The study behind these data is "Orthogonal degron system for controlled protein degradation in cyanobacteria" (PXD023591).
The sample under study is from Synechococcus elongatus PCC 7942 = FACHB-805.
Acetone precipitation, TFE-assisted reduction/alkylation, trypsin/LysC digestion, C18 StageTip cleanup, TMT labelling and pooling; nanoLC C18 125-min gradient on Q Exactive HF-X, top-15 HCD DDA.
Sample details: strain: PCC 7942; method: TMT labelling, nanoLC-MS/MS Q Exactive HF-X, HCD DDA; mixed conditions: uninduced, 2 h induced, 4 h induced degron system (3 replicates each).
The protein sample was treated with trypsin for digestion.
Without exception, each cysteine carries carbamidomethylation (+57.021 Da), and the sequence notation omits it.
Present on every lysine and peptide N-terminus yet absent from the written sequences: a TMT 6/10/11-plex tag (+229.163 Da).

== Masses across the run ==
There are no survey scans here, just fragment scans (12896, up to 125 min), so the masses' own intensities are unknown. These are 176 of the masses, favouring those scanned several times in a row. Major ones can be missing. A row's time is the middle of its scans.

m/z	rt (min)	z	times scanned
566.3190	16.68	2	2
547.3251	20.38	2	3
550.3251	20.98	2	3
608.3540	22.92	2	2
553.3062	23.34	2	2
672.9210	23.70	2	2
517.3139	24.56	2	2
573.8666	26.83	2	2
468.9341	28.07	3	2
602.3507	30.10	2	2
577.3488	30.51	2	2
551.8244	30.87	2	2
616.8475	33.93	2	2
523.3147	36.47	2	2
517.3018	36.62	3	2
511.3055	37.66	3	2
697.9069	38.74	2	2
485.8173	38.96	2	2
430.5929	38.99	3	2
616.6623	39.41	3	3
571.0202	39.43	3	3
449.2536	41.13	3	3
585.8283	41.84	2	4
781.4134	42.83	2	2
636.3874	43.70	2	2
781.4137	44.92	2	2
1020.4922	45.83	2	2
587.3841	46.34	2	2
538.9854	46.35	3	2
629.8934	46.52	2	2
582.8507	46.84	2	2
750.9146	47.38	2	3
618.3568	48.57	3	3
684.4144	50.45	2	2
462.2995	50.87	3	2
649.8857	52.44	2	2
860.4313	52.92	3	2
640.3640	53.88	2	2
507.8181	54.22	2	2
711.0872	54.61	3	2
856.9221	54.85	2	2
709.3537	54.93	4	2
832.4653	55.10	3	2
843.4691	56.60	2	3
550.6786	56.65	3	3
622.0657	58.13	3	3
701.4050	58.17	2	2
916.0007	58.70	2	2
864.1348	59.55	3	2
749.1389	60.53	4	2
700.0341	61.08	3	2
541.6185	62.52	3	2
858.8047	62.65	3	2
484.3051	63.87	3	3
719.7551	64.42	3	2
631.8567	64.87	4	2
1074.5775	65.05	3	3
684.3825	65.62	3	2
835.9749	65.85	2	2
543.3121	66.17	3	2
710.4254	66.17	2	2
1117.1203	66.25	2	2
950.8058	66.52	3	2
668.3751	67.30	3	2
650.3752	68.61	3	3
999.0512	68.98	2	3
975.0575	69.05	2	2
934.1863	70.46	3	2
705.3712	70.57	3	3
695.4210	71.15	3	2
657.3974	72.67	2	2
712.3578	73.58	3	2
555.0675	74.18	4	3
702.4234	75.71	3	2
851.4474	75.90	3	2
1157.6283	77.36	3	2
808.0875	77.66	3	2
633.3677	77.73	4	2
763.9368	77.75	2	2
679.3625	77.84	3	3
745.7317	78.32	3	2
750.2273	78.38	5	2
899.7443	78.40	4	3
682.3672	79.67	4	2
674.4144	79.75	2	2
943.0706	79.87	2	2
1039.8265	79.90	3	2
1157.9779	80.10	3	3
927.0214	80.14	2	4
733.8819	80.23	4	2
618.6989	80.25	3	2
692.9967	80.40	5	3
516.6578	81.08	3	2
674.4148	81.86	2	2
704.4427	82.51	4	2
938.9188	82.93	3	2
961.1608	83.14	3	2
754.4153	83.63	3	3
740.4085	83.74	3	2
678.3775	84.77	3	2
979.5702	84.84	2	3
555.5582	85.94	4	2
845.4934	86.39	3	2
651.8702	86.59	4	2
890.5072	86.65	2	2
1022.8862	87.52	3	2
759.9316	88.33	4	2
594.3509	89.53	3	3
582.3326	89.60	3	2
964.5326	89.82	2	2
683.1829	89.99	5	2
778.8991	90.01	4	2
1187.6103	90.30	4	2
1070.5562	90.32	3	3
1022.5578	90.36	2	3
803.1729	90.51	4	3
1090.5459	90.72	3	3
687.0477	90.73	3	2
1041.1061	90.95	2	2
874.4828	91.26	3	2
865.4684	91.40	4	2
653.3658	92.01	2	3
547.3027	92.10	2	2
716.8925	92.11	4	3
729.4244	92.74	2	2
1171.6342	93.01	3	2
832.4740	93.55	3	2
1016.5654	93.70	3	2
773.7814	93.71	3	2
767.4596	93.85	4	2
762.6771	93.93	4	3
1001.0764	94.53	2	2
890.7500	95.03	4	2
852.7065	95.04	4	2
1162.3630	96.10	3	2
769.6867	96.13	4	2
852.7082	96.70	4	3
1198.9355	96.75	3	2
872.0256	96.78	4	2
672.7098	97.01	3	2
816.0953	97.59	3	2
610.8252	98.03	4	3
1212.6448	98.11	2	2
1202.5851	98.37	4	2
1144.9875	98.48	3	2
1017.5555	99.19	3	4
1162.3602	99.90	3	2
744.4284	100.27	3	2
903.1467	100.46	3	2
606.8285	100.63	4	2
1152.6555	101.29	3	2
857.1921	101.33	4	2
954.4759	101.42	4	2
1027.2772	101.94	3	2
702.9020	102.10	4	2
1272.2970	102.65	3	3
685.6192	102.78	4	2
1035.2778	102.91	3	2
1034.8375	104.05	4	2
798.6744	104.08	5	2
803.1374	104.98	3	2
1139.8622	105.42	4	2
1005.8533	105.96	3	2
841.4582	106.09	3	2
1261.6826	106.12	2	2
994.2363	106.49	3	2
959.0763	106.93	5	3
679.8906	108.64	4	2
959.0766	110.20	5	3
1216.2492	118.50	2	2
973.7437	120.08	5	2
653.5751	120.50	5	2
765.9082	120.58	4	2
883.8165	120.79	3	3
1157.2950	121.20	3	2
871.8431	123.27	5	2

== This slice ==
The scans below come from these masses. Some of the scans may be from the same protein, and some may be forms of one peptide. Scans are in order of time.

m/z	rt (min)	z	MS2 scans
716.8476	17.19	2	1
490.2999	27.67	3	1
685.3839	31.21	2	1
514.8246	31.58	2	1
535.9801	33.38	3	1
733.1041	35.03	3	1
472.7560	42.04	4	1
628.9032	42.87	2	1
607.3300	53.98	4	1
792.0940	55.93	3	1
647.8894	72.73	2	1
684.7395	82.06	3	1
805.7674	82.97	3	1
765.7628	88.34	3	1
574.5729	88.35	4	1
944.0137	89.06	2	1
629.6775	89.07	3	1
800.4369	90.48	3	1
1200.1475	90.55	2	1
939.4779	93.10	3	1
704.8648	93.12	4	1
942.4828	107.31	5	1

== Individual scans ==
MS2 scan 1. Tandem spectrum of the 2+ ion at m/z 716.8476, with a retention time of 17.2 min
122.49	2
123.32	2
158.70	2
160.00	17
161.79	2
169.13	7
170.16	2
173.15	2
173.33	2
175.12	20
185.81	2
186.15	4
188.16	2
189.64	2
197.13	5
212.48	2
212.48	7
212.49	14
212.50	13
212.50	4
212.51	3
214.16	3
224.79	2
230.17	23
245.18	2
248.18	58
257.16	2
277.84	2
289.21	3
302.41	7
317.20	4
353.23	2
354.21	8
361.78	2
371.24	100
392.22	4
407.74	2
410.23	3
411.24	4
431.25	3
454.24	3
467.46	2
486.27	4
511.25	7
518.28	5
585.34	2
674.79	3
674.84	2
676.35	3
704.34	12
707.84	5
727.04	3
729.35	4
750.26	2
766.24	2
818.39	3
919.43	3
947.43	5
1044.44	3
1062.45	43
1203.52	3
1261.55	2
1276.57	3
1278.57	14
Shortlist:
1. SNSGEGGEDPVR: confident
Ions assigned: 169.13: int. PV-CO | 175.12: y1 | 197.13: int. PV | 230.17: intact tag | 257.16: y2-NH3 | 289.21: a1 | 317.20: b1 | 353.23: y3-H2O | 354.21: y3-NH3 | 371.24: y3 | 431.25: b2 | 486.27: y4 | 518.28: b3 | 676.35: a5 | 704.34: b5 | 707.84: precursor-H2O++ | 729.35: y7 | 818.39: b7 | 919.43: a8 | 947.43: b8 | 1044.44: b9-H2O | 1062.45: b9

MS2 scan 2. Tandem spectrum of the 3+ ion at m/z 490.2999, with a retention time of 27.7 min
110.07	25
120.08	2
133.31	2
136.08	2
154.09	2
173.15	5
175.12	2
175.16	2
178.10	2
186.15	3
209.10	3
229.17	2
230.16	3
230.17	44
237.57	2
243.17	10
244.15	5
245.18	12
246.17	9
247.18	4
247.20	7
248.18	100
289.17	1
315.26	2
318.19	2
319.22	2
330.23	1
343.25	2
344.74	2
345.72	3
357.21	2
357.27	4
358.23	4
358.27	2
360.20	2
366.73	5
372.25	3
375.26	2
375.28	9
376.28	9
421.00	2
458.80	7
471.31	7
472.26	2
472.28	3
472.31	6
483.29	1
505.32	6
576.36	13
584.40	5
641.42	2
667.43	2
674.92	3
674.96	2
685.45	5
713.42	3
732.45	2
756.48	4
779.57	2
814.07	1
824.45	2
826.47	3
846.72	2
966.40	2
Shortlist:
1. QLITAHAEK: confident
Ions assigned: 110.07: imm H | 230.17: intact tag | 330.23: a1 | 357.21: y4++ | 358.23: b1 | 358.27: y1-H2O | 376.28: y1 | 471.31: b2 | 505.32: y2 | 576.36: y3 | 584.40: b3 | 667.43: b4-H2O | 685.45: b4 | 713.42: y4 | 756.48: b5

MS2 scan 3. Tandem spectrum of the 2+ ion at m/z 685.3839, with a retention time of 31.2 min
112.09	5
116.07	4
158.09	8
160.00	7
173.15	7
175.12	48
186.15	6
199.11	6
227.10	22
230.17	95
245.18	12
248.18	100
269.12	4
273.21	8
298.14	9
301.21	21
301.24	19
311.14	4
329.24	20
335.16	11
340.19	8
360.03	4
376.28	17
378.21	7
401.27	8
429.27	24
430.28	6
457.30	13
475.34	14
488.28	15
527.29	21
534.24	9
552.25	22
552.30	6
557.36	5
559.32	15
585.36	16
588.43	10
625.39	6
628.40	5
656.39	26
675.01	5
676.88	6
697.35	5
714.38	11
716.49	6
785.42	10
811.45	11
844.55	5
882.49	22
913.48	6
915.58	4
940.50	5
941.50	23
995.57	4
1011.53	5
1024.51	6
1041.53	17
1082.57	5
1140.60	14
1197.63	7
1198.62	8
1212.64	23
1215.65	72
Shortlist:
1. VQQAPEIAER: confident
Ions assigned: 112.09: imm R-NH3 | 158.09: y1-NH3 | 175.12: y1 | 230.17: intact tag | 298.14: int. APE | 301.24: a1 | 329.24: b1 | 340.19: int. PEI | 457.30: b2 | 488.28: y4 | 557.36: a3 | 585.36: b3 | 628.40: a4 | 656.39: b4 | 676.88: precursor-NH3++ | 697.35: y6-NH3 | 714.38: y6 | 785.42: y7 | 882.49: b6 | 913.48: y8 | 995.57: b7 | 1024.51: y9-NH3 | 1041.53: y9

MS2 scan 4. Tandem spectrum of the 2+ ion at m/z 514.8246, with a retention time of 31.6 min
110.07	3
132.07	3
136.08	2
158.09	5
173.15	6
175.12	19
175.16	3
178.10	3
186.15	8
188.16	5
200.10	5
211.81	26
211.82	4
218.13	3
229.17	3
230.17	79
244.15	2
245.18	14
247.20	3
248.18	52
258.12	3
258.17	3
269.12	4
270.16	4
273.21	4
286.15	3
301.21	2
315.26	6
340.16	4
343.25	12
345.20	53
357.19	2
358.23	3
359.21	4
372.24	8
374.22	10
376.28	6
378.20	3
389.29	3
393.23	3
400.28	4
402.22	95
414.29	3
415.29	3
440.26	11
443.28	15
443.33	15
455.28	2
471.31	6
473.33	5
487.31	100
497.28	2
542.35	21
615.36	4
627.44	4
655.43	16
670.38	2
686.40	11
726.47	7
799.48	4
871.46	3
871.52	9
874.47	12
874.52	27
Shortlist:
1. LAGAIAQR: confident
Ions assigned: 158.09: y1-NH3 | 175.12: y1 | 200.10: int. AGA | 230.17: intact tag | 244.15: y4++ | 286.15: y2-NH3 | 315.26: a1 | 343.25: b1 | 357.19: y3-NH3 | 414.29: b2 | 471.31: b3 | 542.35: b4 | 615.36: y6 | 627.44: a5 | 655.43: b5 | 686.40: y7 | 726.47: b6

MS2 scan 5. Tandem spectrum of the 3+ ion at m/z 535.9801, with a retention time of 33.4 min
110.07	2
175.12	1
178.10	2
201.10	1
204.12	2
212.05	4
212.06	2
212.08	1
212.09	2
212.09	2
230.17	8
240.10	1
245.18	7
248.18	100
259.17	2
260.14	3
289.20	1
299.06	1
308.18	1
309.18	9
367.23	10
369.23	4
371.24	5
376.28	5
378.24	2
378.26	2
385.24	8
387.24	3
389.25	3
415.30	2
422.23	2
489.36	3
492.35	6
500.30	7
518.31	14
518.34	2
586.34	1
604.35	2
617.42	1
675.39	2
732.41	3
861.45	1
Shortlist:
1. VSTSAGEQQLK: probable
Ions assigned: 230.17: intact tag | 245.18: y2++ | 376.28: y1 | 489.36: y2 | 586.34: b4-H2O | 604.35: b4 | 617.42: y3 | 675.39: b5 | 732.41: b6 | 861.45: b7

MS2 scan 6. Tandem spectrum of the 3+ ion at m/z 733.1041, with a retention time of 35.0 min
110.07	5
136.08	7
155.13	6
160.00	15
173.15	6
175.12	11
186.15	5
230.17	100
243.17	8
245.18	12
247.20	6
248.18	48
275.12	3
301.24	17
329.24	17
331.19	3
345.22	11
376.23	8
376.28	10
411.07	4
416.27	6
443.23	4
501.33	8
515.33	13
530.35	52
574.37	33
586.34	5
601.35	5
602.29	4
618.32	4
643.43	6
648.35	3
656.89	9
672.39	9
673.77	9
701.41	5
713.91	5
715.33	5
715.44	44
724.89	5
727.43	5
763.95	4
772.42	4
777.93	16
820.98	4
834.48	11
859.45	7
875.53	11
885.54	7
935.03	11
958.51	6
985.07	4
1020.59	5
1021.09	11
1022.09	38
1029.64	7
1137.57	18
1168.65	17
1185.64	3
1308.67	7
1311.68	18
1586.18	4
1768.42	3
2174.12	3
Shortlist:
1. VSQGAKPGEGGQLPGK: confident
Ions assigned: 230.17: intact tag | 301.24: a1 | 329.24: b1 | 376.28: y1 | 416.27: b2 | 515.33: b6++ | 530.35: y3 | 601.35: b4 | 643.43: y4 | 656.89: b9++ | 672.39: b5 | 713.91: b11++ | 727.43: precursor-NH3+++ | 777.93: b12++ | 834.48: b13++ | 885.54: y7 | 935.03: y15++ | 1029.64: b6 | 1168.65: y10

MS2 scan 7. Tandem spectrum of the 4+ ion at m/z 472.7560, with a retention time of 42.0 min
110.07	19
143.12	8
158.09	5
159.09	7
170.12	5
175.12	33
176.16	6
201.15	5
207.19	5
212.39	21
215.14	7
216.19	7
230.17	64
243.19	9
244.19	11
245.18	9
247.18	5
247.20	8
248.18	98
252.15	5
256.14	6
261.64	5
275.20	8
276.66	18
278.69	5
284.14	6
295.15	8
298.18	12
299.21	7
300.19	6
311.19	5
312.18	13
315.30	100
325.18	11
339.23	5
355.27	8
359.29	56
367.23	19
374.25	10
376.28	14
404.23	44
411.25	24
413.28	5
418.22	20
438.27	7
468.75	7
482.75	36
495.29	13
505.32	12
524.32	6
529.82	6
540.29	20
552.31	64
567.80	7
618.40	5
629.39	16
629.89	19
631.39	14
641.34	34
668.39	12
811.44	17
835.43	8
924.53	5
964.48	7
Shortlist:
1. HAGGPWELGLTEVHR: confident
Ions assigned: 110.07: imm H | 158.09: y1-NH3 | 159.09: imm W | 175.12: y1 | 230.17: intact tag | 252.15: y6+++ | 261.64: y4-H2O++ | 276.66: b4++ | 295.15: y2-NH3 | 312.18: y2 | 325.18: b5++ | 339.23: a1 | 367.23: b1 | 411.25: y3 | 418.22: b6++ | 438.27: b2 | 482.75: b7++ | 495.29: b3 | 524.32: a4 | 540.29: y4 | 552.31: b4 | 567.80: b9++ | 641.34: y5 | 811.44: y7 | 924.53: y8 | 964.48: b7

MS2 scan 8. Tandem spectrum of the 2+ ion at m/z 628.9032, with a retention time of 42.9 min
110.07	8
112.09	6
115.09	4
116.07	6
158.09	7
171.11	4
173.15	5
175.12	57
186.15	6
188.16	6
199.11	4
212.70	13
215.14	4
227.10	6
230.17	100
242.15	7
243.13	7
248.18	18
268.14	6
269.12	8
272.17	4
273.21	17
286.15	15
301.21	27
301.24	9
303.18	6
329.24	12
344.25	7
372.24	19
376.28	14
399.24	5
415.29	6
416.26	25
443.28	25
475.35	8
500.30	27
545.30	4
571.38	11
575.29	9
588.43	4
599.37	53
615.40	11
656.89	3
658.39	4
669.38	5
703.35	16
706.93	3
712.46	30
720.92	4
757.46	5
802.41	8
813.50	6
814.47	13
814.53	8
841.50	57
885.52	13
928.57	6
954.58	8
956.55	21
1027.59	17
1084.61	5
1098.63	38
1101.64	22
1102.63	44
Shortlist:
1. VNPEIVK: probable
Ions assigned: 230.17: intact tag | 301.24: a1 | 329.24: b1 | 376.28: y1 | 415.29: a2 | 443.28: b2 | 475.35: y2 | 588.43: y3 | 669.38: b4 | 814.53: y5 | 928.57: y6
Probable second peptide in the scan: AAAGVLEIQR (2+, m/z 628.88): 175.12: y1 | 303.18: y2 | 372.24: b2 | 416.26: y3 | 500.30: b4 | 545.30: y4 | 599.37: b5 | 658.39: y5 | 712.46: b6 | 757.46: y6 | 814.47: y7 | 841.50: b7 | 885.52: y8 | 954.58: b8 | 956.55: y9

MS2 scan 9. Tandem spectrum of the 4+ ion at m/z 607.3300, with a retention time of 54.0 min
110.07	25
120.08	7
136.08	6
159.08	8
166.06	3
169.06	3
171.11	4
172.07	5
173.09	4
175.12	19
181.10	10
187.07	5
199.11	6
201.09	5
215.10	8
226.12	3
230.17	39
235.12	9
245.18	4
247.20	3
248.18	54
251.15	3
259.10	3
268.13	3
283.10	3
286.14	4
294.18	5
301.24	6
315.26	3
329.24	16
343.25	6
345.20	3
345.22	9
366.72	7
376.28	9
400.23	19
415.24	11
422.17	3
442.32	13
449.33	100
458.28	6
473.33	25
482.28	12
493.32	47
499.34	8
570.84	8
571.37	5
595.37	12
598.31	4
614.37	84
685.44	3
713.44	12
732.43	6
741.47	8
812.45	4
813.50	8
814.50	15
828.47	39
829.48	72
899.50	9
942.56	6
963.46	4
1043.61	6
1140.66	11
Shortlist:
1. VLGDVDAEGNSPTLPHLHGLR: confident
Ions assigned: 110.07: imm H | 159.08: int. DA-CO | 171.11: int. LG | 172.07: int. GN | 173.09: int. AE-CO | 175.12: y1 | 181.10: int. PT-H2O | 187.07: int. DA | 199.11: int. PT | 201.09: int. AE | 215.10: int. DV | 230.17: intact tag | 235.12: int. PH | 251.15: int. HL | 259.10: int. GNS | 286.14: int. LGD | 301.24: a1 | 329.24: b1 | 345.22: y3 | 366.72: y6++ | 415.24: y7++ | 442.32: b2 | 482.28: y4 | 499.34: b3 | 570.84: y10++ | 595.37: y5 | 614.37: b4 | 685.44: a5 | 713.44: b5 | 732.43: y6 | 812.45: y7-NH3 | 828.47: b6 | 829.48: y7 | 899.50: b7 | 942.56: y8 | 1043.61: y9 | 1140.66: y10

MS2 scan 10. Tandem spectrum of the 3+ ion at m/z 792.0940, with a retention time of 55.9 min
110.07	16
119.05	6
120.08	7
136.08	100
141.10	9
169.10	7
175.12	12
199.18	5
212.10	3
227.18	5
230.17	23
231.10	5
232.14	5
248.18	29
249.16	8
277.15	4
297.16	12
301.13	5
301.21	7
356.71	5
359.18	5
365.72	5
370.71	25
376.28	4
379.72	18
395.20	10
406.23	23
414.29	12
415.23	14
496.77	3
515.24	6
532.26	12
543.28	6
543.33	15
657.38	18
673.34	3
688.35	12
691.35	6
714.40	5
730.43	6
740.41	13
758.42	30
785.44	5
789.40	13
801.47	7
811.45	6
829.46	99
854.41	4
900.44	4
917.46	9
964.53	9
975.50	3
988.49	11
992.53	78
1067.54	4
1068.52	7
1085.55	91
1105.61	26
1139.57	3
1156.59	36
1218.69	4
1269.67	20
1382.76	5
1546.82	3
Shortlist:
1. AIENTAYIIAPAQTGVHYGR: confident
Ions assigned: 110.07: imm H | 136.08: imm Y | 141.10: int. AP-CO | 169.10: int. AP | 175.12: y1 | 199.18: int. II-CO | 227.18: int. II | 230.17: intact tag | 232.14: y2 | 249.16: int. YI-CO | 277.15: int. YI | 297.16: int. PAQ | 301.13: int. HY | 301.21: b1 | 395.20: y3 | 414.29: b2 | 515.24: y4-NH3 | 532.26: y4 | 543.28: y10++ | 543.33: b3 | 657.38: b4 | 688.35: y6 | 730.43: a5 | 740.41: b5-H2O | 758.42: b5 | 789.40: y7 | 801.47: a6 | 811.45: b6-H2O | 829.46: b6 | 900.44: y8-NH3 | 917.46: y8 | 964.53: a7 | 975.50: b7-NH3 | 988.49: y9 | 992.53: b7 | 1067.54: y10-H2O | 1068.52: y10-NH3 | 1085.55: y10 | 1105.61: b8 | 1139.57: y11-NH3 | 1156.59: y11 | 1218.69: b9 | 1269.67: y12 | 1382.76: y13

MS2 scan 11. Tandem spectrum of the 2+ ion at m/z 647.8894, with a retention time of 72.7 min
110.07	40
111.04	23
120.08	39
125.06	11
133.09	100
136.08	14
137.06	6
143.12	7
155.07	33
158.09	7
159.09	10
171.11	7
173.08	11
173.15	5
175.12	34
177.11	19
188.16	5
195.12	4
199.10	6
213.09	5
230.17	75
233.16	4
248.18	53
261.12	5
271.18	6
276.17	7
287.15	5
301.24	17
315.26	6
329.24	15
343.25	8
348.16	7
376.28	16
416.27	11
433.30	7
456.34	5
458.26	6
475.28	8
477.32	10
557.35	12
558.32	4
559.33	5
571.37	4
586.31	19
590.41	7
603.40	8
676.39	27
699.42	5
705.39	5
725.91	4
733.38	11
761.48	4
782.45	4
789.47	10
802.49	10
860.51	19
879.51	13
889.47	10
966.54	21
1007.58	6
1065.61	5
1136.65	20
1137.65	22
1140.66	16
Shortlist:
1. VSPYIAFLR: confident
Ions assigned: 120.08: imm F | 136.08: imm Y | 158.09: y1-NH3 | 175.12: y1 | 230.17: intact tag | 271.18: y2-NH3 | 301.24: a1 | 329.24: b1 | 348.16: int. SPY | 416.27: b2 | 676.39: b4 | 761.48: a5 | 782.45: y6 | 789.47: b5 | 860.51: b6 | 879.51: y7 | 966.54: y8 | 1007.58: b7
Probable second peptide in the scan: NNQFVGLAIDEDNQPDLTK (4+, m/z 648.09): 376.28: y1 | 458.26: b2 | 477.32: y2 | 586.31: b3 | 590.41: y3 | 733.38: b4 | 802.49: y5 | 889.47: b6

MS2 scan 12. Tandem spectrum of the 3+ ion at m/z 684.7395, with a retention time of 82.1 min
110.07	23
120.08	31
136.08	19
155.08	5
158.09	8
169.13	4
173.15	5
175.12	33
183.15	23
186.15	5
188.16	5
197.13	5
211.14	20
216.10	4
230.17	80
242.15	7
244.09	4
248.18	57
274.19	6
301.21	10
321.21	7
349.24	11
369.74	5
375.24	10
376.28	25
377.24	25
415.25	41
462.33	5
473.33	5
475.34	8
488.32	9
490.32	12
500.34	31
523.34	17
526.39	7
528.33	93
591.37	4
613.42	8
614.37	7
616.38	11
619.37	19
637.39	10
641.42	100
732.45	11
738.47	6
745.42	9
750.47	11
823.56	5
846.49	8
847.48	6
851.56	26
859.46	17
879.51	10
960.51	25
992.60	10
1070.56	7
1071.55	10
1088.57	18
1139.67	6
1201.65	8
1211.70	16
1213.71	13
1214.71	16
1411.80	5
Shortlist:
1. ANLLPLLQTNEQLTVR: confident
Ions assigned: 158.09: y1-NH3 | 175.12: y1 | 183.15: int. LP-CO | 211.14: int. LP | 216.10: int. TN | 230.17: intact tag | 242.15: int. LQ | 244.09: int. NE | 274.19: y2 | 301.21: b1 | 375.24: y3 | 415.25: b2 | 488.32: y4 | 500.34: a3 | 528.33: b3 | 613.42: a4 | 616.38: y5 | 641.42: b4 | 738.47: b5 | 745.42: y6 | 823.56: a6 | 851.56: b6 | 859.46: y7 | 960.51: y8 | 1070.56: y9-H2O | 1071.55: y9-NH3 | 1088.57: y9 | 1201.65: y10 | 1411.80: y12
Probable second peptide in the scan: FIELNFK (2+, m/z 684.92): 376.28: y1 | 490.32: b2 | 523.34: y2 | 619.37: b3 | 637.39: y3 | 732.45: b4 | 750.47: y4 | 846.49: b5 | 879.51: y5 | 992.60: y6

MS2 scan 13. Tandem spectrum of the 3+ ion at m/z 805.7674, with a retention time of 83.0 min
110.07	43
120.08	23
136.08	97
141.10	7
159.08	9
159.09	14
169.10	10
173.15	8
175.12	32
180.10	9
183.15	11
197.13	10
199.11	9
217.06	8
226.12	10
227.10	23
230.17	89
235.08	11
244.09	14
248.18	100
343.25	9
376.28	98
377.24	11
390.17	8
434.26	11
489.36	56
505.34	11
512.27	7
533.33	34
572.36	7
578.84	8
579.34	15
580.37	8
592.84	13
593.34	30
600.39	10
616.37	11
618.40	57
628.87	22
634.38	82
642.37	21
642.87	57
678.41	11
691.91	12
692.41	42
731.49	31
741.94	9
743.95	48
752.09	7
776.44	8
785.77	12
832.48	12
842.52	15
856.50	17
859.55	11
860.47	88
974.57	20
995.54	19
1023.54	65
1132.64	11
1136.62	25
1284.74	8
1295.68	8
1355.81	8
Shortlist:
1. FGVTPEYLM(ox)SADQLEIK: confident
Ions assigned: 120.08: imm F | 136.08: imm Y | 159.08: int. SA | 199.11: int. TP | 217.06: int. M(ox)S-H2O | 227.10: int. PE | 230.17: intact tag | 235.08: int. M(ox)S | 244.09: int. DQ | 376.28: y1 | 377.24: b1 | 390.17: int. PEY | 434.26: b2 | 489.36: y2 | 505.34: a3 | 533.33: b3 | 600.39: y3-H2O | 616.37: b4-H2O | 618.40: y3 | 634.38: b4 | 731.49: y4 | 832.48: a6 | 842.52: y5-NH3 | 859.55: y5 | 860.47: b6 | 974.57: y6 | 995.54: a7 | 1023.54: b7 | 1132.64: y8 | 1136.62: b8

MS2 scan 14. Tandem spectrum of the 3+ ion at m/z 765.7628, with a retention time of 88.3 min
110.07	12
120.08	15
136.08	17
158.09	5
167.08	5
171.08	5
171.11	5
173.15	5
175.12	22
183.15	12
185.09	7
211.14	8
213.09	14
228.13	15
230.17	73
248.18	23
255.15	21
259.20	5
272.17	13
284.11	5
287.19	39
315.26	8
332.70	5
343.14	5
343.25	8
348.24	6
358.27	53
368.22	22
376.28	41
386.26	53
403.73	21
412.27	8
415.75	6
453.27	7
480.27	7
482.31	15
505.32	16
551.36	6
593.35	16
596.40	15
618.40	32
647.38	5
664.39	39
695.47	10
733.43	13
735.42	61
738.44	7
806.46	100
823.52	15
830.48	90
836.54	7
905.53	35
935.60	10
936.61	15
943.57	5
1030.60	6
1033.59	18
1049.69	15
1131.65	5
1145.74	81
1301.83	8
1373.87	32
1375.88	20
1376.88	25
Shortlist:
1. SYLAAAVQMTSLPDLEK: confident
Ions assigned: 136.08: imm Y | 230.17: intact tag | 358.27: y1-H2O | 376.28: y1 | 415.75: y5++ | 480.27: b2 | 505.32: y2 | 593.35: b3 | 618.40: y3 | 664.39: b4 | 733.43: y4 | 735.42: b5 | 806.46: b6 | 830.48: y5 | 905.53: b7 | 943.57: y6 | 1030.60: y7 | 1033.59: b8 | 1131.65: y8
Probable second peptide in the scan: GVPIVQLLPIPR (2+, m/z 766.00): 175.12: y1 | 272.17: y2 | 386.26: b2 | 482.31: y4 | 596.40: b4 | 695.47: b5 | 823.52: b6 | 836.54: y7 | 935.60: y8 | 936.61: b7 | 1049.69: b8 | 1145.74: y10

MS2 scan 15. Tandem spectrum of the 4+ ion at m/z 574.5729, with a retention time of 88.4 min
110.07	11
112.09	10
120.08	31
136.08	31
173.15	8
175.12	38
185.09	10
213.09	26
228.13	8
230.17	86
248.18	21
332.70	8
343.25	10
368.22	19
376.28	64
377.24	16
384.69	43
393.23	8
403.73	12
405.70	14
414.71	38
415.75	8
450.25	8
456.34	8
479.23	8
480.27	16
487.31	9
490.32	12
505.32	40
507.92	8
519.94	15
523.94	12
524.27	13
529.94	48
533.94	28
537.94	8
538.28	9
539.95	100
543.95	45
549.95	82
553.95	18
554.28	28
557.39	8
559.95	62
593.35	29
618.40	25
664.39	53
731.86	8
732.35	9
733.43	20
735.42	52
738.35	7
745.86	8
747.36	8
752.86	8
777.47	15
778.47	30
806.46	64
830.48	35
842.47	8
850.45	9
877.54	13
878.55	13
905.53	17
The same neutral mass as scan 14, at another charge and at about the same time. Shared peaks include scan 14's b6, b7, y1, y2, y3, y4, y5 and y5++.
Shortlist:
1. SYLAAAVQMTSLPDLEK: confident
Ions assigned: 136.08: imm Y | 230.17: intact tag | 376.28: y1 | 415.75: y5++ | 480.27: b2 | 487.31: y2-H2O | 505.32: y2 | 593.35: b3 | 618.40: y3 | 664.39: b4 | 733.43: y4 | 735.42: b5 | 806.46: b6 | 830.48: y5 | 905.53: b7

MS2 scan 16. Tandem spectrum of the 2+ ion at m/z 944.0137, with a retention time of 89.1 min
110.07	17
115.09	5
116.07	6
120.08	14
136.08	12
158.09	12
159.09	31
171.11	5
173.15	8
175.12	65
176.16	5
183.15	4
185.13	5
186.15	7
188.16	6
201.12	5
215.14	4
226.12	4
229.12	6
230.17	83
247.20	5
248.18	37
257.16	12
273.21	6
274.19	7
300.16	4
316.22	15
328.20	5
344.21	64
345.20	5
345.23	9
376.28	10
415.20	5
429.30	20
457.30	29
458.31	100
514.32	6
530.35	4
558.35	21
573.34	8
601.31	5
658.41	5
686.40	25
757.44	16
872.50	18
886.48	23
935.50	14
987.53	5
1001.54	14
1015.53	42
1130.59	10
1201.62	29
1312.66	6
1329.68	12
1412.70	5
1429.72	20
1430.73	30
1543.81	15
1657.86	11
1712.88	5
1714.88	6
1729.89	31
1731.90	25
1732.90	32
Shortlist:
1. NLTQAEEWIDLAVR: confident
Ions assigned: 158.09: y1-NH3 | 159.09: imm W | 171.11: int. AV | 175.12: y1 | 185.13: int. LA | 201.12: int. ID-CO | 215.14: int. LT | 229.12: int. ID | 230.17: intact tag | 257.16: y2-NH3 | 274.19: y2 | 300.16: int. DLA | 316.22: a1 | 328.20: y3-NH3 | 344.21: b1 | 345.23: y3 | 415.20: int. WID | 429.30: a2 | 457.30: b2 | 458.31: y4 | 530.35: a3 | 558.35: b3 | 573.34: y5 | 658.41: a4 | 686.40: b4 | 757.44: b5 | 872.50: y7 | 886.48: b6 | 935.50: precursor-NH3++ | 987.53: a7 | 1001.54: y8 | 1015.53: b7 | 1130.59: y9 | 1201.62: b8 | 1312.66: y11-NH3 | 1329.68: y11 | 1412.70: b10-NH3 | 1429.72: b10 | 1430.73: y12 | 1543.81: y13

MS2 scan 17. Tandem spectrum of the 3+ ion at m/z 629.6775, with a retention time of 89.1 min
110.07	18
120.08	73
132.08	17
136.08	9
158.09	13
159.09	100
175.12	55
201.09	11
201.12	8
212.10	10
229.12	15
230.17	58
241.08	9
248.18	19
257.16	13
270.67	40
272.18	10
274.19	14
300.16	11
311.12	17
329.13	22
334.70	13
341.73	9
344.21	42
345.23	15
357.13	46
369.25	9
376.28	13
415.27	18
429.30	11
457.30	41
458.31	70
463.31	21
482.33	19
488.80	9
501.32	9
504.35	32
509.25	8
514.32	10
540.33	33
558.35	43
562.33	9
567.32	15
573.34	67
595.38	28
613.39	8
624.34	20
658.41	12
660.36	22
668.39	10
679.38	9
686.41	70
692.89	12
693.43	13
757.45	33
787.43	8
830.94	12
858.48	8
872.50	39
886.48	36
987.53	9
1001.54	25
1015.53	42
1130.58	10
Same neutral mass as scan 16, in a different charge state and at about the same time. Recurring here: scan 16's y1, y2, y3, y4, y5, y7, y8 and y9.
Shortlist:
1. NLTQAEEWIDLAVR: confident
Ions assigned: 158.09: y1-NH3 | 159.09: imm W | 175.12: y1 | 201.09: int. AE | 201.12: int. ID-CO | 229.12: int. ID | 230.17: intact tag | 257.16: y2-NH3 | 274.19: y2 | 300.16: int. DLA | 344.21: b1 | 345.23: y3 | 429.30: a2 | 457.30: b2 | 458.31: y4 | 540.33: b3-H2O | 558.35: b3 | 573.34: y5 | 658.41: a4 | 668.39: b4-H2O | 686.41: b4 | 757.45: b5 | 858.48: a6 | 872.50: y7 | 886.48: b6 | 987.53: a7 | 1001.54: y8 | 1015.53: b7 | 1130.58: y9

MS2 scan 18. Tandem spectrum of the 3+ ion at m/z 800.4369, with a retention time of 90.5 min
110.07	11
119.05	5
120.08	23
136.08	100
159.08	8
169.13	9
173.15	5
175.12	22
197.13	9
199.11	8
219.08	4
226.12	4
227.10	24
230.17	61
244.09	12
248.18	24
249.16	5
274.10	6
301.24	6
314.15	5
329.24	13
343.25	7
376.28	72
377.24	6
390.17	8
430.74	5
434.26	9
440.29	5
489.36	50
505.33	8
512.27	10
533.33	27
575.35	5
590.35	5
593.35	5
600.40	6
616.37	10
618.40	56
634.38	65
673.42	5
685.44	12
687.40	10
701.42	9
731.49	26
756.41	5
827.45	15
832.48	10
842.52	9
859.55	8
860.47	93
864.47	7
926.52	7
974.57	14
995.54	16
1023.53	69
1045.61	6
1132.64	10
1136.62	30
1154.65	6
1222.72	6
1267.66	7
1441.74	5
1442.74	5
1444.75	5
Relative to scan 13, this peptide measures about 15.99 Da lighter. Recurring here: scan 13's b8, y1, y2, y3, y4, y5, y6 and y8.
Shortlist:
1. FGVTPEYLMSADQLEIK: confident
Ions assigned: 120.08: imm F | 136.08: imm Y | 159.08: int. SA | 199.11: int. TP | 219.08: int. MS | 227.10: int. PE | 230.17: intact tag | 244.09: int. DQ | 274.10: int. SAD | 376.28: y1 | 377.24: b1 | 390.17: int. PEY | 434.26: b2 | 489.36: y2 | 505.33: a3 | 533.33: b3 | 600.40: y3-H2O | 616.37: b4-H2O | 618.40: y3 | 634.38: b4 | 731.49: y4 | 832.48: a6 | 842.52: y5-NH3 | 859.55: y5 | 860.47: b6 | 974.57: y6 | 995.54: a7 | 1023.53: b7 | 1045.61: y7 | 1132.64: y8 | 1136.62: b8 | 1267.66: b9

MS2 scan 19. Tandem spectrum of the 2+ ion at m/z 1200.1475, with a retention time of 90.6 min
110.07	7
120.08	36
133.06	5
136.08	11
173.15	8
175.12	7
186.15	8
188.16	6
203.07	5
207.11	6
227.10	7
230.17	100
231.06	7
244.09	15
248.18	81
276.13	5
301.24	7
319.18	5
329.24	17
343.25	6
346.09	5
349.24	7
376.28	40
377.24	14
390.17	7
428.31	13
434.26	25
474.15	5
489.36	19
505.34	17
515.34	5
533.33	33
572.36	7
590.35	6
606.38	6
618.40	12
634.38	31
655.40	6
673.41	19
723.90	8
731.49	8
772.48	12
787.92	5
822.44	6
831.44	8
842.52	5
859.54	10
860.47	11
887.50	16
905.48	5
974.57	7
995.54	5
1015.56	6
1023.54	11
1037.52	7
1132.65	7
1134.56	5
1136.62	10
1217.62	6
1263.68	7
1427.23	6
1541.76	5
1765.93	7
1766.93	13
Same neutral mass as scan 18, in a different charge state and at about the same time. Recurring here: scan 18's b8, y1, y2, y3, y4, y5, y6 and y8.
Shortlist:
1. FGVTPEYLMSADQLEIK: confident
Ions assigned: 120.08: imm F | 136.08: imm Y | 230.17: intact tag | 349.24: a1 | 376.28: y1 | 377.24: b1 | 390.17: int. PEY | 434.26: b2 | 489.36: y2 | 505.34: a3 | 533.33: b3 | 606.38: a4 | 618.40: y3 | 634.38: b4 | 731.49: y4 | 842.52: y5-NH3 | 859.54: y5 | 860.47: b6 | 974.57: y6 | 995.54: a7 | 1023.54: b7 | 1132.65: y8 | 1136.62: b8 | 1263.68: y9 | 1765.93: y13 | 1766.93: y13 iso1

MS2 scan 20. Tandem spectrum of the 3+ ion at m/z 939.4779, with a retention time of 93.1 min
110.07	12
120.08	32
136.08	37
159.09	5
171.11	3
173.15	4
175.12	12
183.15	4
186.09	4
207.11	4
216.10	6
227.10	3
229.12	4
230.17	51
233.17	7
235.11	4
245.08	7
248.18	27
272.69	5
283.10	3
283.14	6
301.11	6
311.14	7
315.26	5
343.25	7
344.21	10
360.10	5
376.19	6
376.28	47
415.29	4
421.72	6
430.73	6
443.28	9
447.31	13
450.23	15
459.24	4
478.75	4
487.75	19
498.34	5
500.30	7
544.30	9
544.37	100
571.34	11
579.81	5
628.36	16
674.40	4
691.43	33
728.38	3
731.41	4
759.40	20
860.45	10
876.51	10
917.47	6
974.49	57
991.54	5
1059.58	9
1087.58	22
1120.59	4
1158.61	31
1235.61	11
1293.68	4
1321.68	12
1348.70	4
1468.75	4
Shortlist:
1. NVGAGMTGGLAYFLDEDGQFPAK: confident
Ions assigned: 120.08: imm F | 136.08: imm Y | 171.11: int. GL | 186.09: int. GQ | 207.11: int. AY-CO | 216.10: int. TGG | 229.12: int. LD | 230.17: intact tag | 235.11: int. AY | 245.08: int. DE | 272.69: y3++ | 283.14: int. YF-CO | 301.11: int. DGQ | 311.14: int. YF | 344.21: b1 | 360.10: int. DED | 376.19: int. FLD | 376.28: y1 | 415.29: a2 | 443.28: b2 | 447.31: y2 | 500.30: b3 | 544.37: y3 | 571.34: b4 | 628.36: b5 | 674.40: y4-NH3 | 691.43: y4 | 731.41: a6 | 759.40: b6 | 860.45: b7 | 876.51: y6 | 917.47: b8 | 974.49: b9 | 991.54: y7 | 1059.58: a10 | 1087.58: b10 | 1120.59: y8 | 1158.61: b11 | 1235.61: y9 | 1293.68: a12 | 1321.68: b12 | 1348.70: y10 | 1468.75: b13

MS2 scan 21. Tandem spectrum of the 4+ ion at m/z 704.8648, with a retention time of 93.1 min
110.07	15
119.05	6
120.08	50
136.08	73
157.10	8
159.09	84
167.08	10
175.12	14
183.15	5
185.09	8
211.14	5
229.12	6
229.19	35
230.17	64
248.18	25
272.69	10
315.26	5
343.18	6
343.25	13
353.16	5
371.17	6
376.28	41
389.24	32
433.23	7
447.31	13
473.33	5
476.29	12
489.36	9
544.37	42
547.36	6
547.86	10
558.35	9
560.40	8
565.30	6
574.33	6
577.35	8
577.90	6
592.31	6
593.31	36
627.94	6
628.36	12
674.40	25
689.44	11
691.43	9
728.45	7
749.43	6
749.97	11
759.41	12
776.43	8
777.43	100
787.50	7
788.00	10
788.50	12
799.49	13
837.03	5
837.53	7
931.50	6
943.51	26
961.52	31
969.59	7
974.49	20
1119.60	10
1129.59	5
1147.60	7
Same neutral mass as scan 20, at another charge and at about the same time. Recurring here: scan 20's b5, b6, b9, y1, y2, y3, y3++ and y4.
Shortlist:
1. NVGAGMTGGLAYFLDEDGQFPAK: probable
Ions assigned: 120.08: imm F | 136.08: imm Y | 230.17: intact tag | 272.69: y3++ | 376.28: y1 | 447.31: y2 | 544.37: y3 | 628.36: b5 | 674.40: y4-NH3 | 691.43: y4 | 759.41: b6 | 974.49: b9

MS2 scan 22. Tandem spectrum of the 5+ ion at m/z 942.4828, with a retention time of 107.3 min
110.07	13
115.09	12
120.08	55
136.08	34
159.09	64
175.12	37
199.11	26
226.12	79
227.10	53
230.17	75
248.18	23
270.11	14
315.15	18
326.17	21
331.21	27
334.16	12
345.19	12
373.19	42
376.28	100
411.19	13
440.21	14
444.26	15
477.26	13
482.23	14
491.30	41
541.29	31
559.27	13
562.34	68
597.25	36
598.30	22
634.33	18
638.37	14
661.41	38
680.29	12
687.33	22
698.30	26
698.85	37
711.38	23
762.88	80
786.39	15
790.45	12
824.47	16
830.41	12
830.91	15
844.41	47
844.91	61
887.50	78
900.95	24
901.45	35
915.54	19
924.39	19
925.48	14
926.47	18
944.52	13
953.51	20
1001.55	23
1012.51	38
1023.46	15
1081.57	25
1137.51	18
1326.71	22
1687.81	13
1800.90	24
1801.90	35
Shortlist:
1. ACHILEQWEQYLPQFWQVVPPSEADTPEVNPEVADK: probable
Ions assigned: 110.07: imm H | 120.08: imm F | 136.08: imm Y | 159.09: imm W | 199.11: int. TP | 226.12: int. PQ | 227.10: int. PE | 230.17: intact tag | 315.15: int. QW | 326.17: int. PEV | 331.21: y4++ | 334.16: int. FW | 373.19: int. PQF | 376.28: y1 | 411.19: int. PPSE | 440.21: int. PEVN | 444.26: y6++ | 477.26: b6++ | 482.23: int. PPSEA | 491.30: y2 | 541.29: b7++ | 559.27: int. PQFW | 562.34: y3 | 597.25: int. PPSEAD | 598.30: b3 | 634.33: b8++ | 661.41: y4 | 687.33: int. PQFWQ | 698.85: b9++ | 711.38: b4 | 762.88: b10++ | 786.39: int. PQFWQV | 790.45: y5 | 824.47: b5 | 844.41: b11++ | 844.91: b11++ iso1 | 887.50: y6 | 900.95: b12++ | 901.45: b12++ iso1 | 953.51: b6 | 1001.55: y7 | 1012.51: y17++ | 1081.57: b7 | 1326.71: y10 | 1687.81: b11 | 1800.90: b12 | 1801.90: b12 iso1

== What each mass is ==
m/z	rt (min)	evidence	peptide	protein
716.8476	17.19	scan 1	SNSGEGGEDPVR	glutamate synthase (ferredoxin) (Q31PU9)
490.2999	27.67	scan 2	QLITAHAEK	glutamate synthase (ferredoxin) (Q31PU9)
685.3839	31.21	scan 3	VQQAPEIAER	Nitrilase-like (Q31KN1)
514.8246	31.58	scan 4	LAGAIAQR	glutamate synthase (ferredoxin) (Q31PU9)
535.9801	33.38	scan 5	VSTSAGEQQLK	glutamate synthase (ferredoxin) (Q31PU9)
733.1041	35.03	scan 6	VSQGAKPGEGGQLPGK	glutamate synthase (ferredoxin) (Q31PU9)
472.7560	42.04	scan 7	HAGGPWELGLTEVHR	glutamate synthase (ferredoxin) (Q31PU9)
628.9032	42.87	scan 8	VNPEIVK	glutamate synthase (ferredoxin) (Q31PU9)
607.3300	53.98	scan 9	VLGDVDAEGNSPTLPHLHGLR	glutamate synthase (ferredoxin) (Q31PU9)
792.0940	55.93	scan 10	AIENTAYIIAPAQTGVHYGR	Nitrilase-like (Q31KN1)
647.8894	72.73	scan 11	VSPYIAFLR	glutamate synthase (ferredoxin) (Q31PU9)
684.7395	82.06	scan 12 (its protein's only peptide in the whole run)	ANLLPLLQTNEQLTVR	cbiD (rests on one peptide)
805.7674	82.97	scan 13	FGVTPEYLM(ox)SADQLEIK	glutamate synthase (ferredoxin) (Q31PU9)
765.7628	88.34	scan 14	SYLAAAVQMTSLPDLEK	Nitrilase-like (Q31KN1)
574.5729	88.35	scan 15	SYLAAAVQMTSLPDLEK	Nitrilase-like (Q31KN1)
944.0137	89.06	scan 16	NLTQAEEWIDLAVR	Nitrilase-like (Q31KN1)
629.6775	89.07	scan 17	NLTQAEEWIDLAVR	Nitrilase-like (Q31KN1)
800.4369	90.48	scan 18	FGVTPEYLMSADQLEIK	glutamate synthase (ferredoxin) (Q31PU9)
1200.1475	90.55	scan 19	FGVTPEYLMSADQLEIK	glutamate synthase (ferredoxin) (Q31PU9)
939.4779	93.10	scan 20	NVGAGMTGGLAYFLDEDGQFPAK	glutamate synthase (ferredoxin) (Q31PU9)
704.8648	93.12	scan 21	NVGAGMTGGLAYFLDEDGQFPAK	glutamate synthase (ferredoxin) (Q31PU9)
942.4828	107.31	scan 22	ACHILEQWEQYLPQFWQVVPPSEADTPEVNPEVADK	glutamate synthase (ferredoxin) (Q31PU9)

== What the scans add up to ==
- Scans 1, 2, 4, 5, 6, 7, 8, 9, 11, 13, 18, 19, 20, 21 and 22: 12 peptides of glutamate synthase (ferredoxin) (Synpcc7942_0890, Q31PU9). These scans cover residues 918-929, 932-952, 969-1001, 1003-1011, 1094-1108, 1303-1310, 1438-1467, 1471-1490 and 1496-1531 of its 1536 residues.
- Scans 3, 10, 14, 15, 16 and 17: 4 peptides of Nitrilase-like (Synpcc7942_2358, Q31KN1). These scans cover residues 3-33, 55-64 and 199-218 of its 276 residues.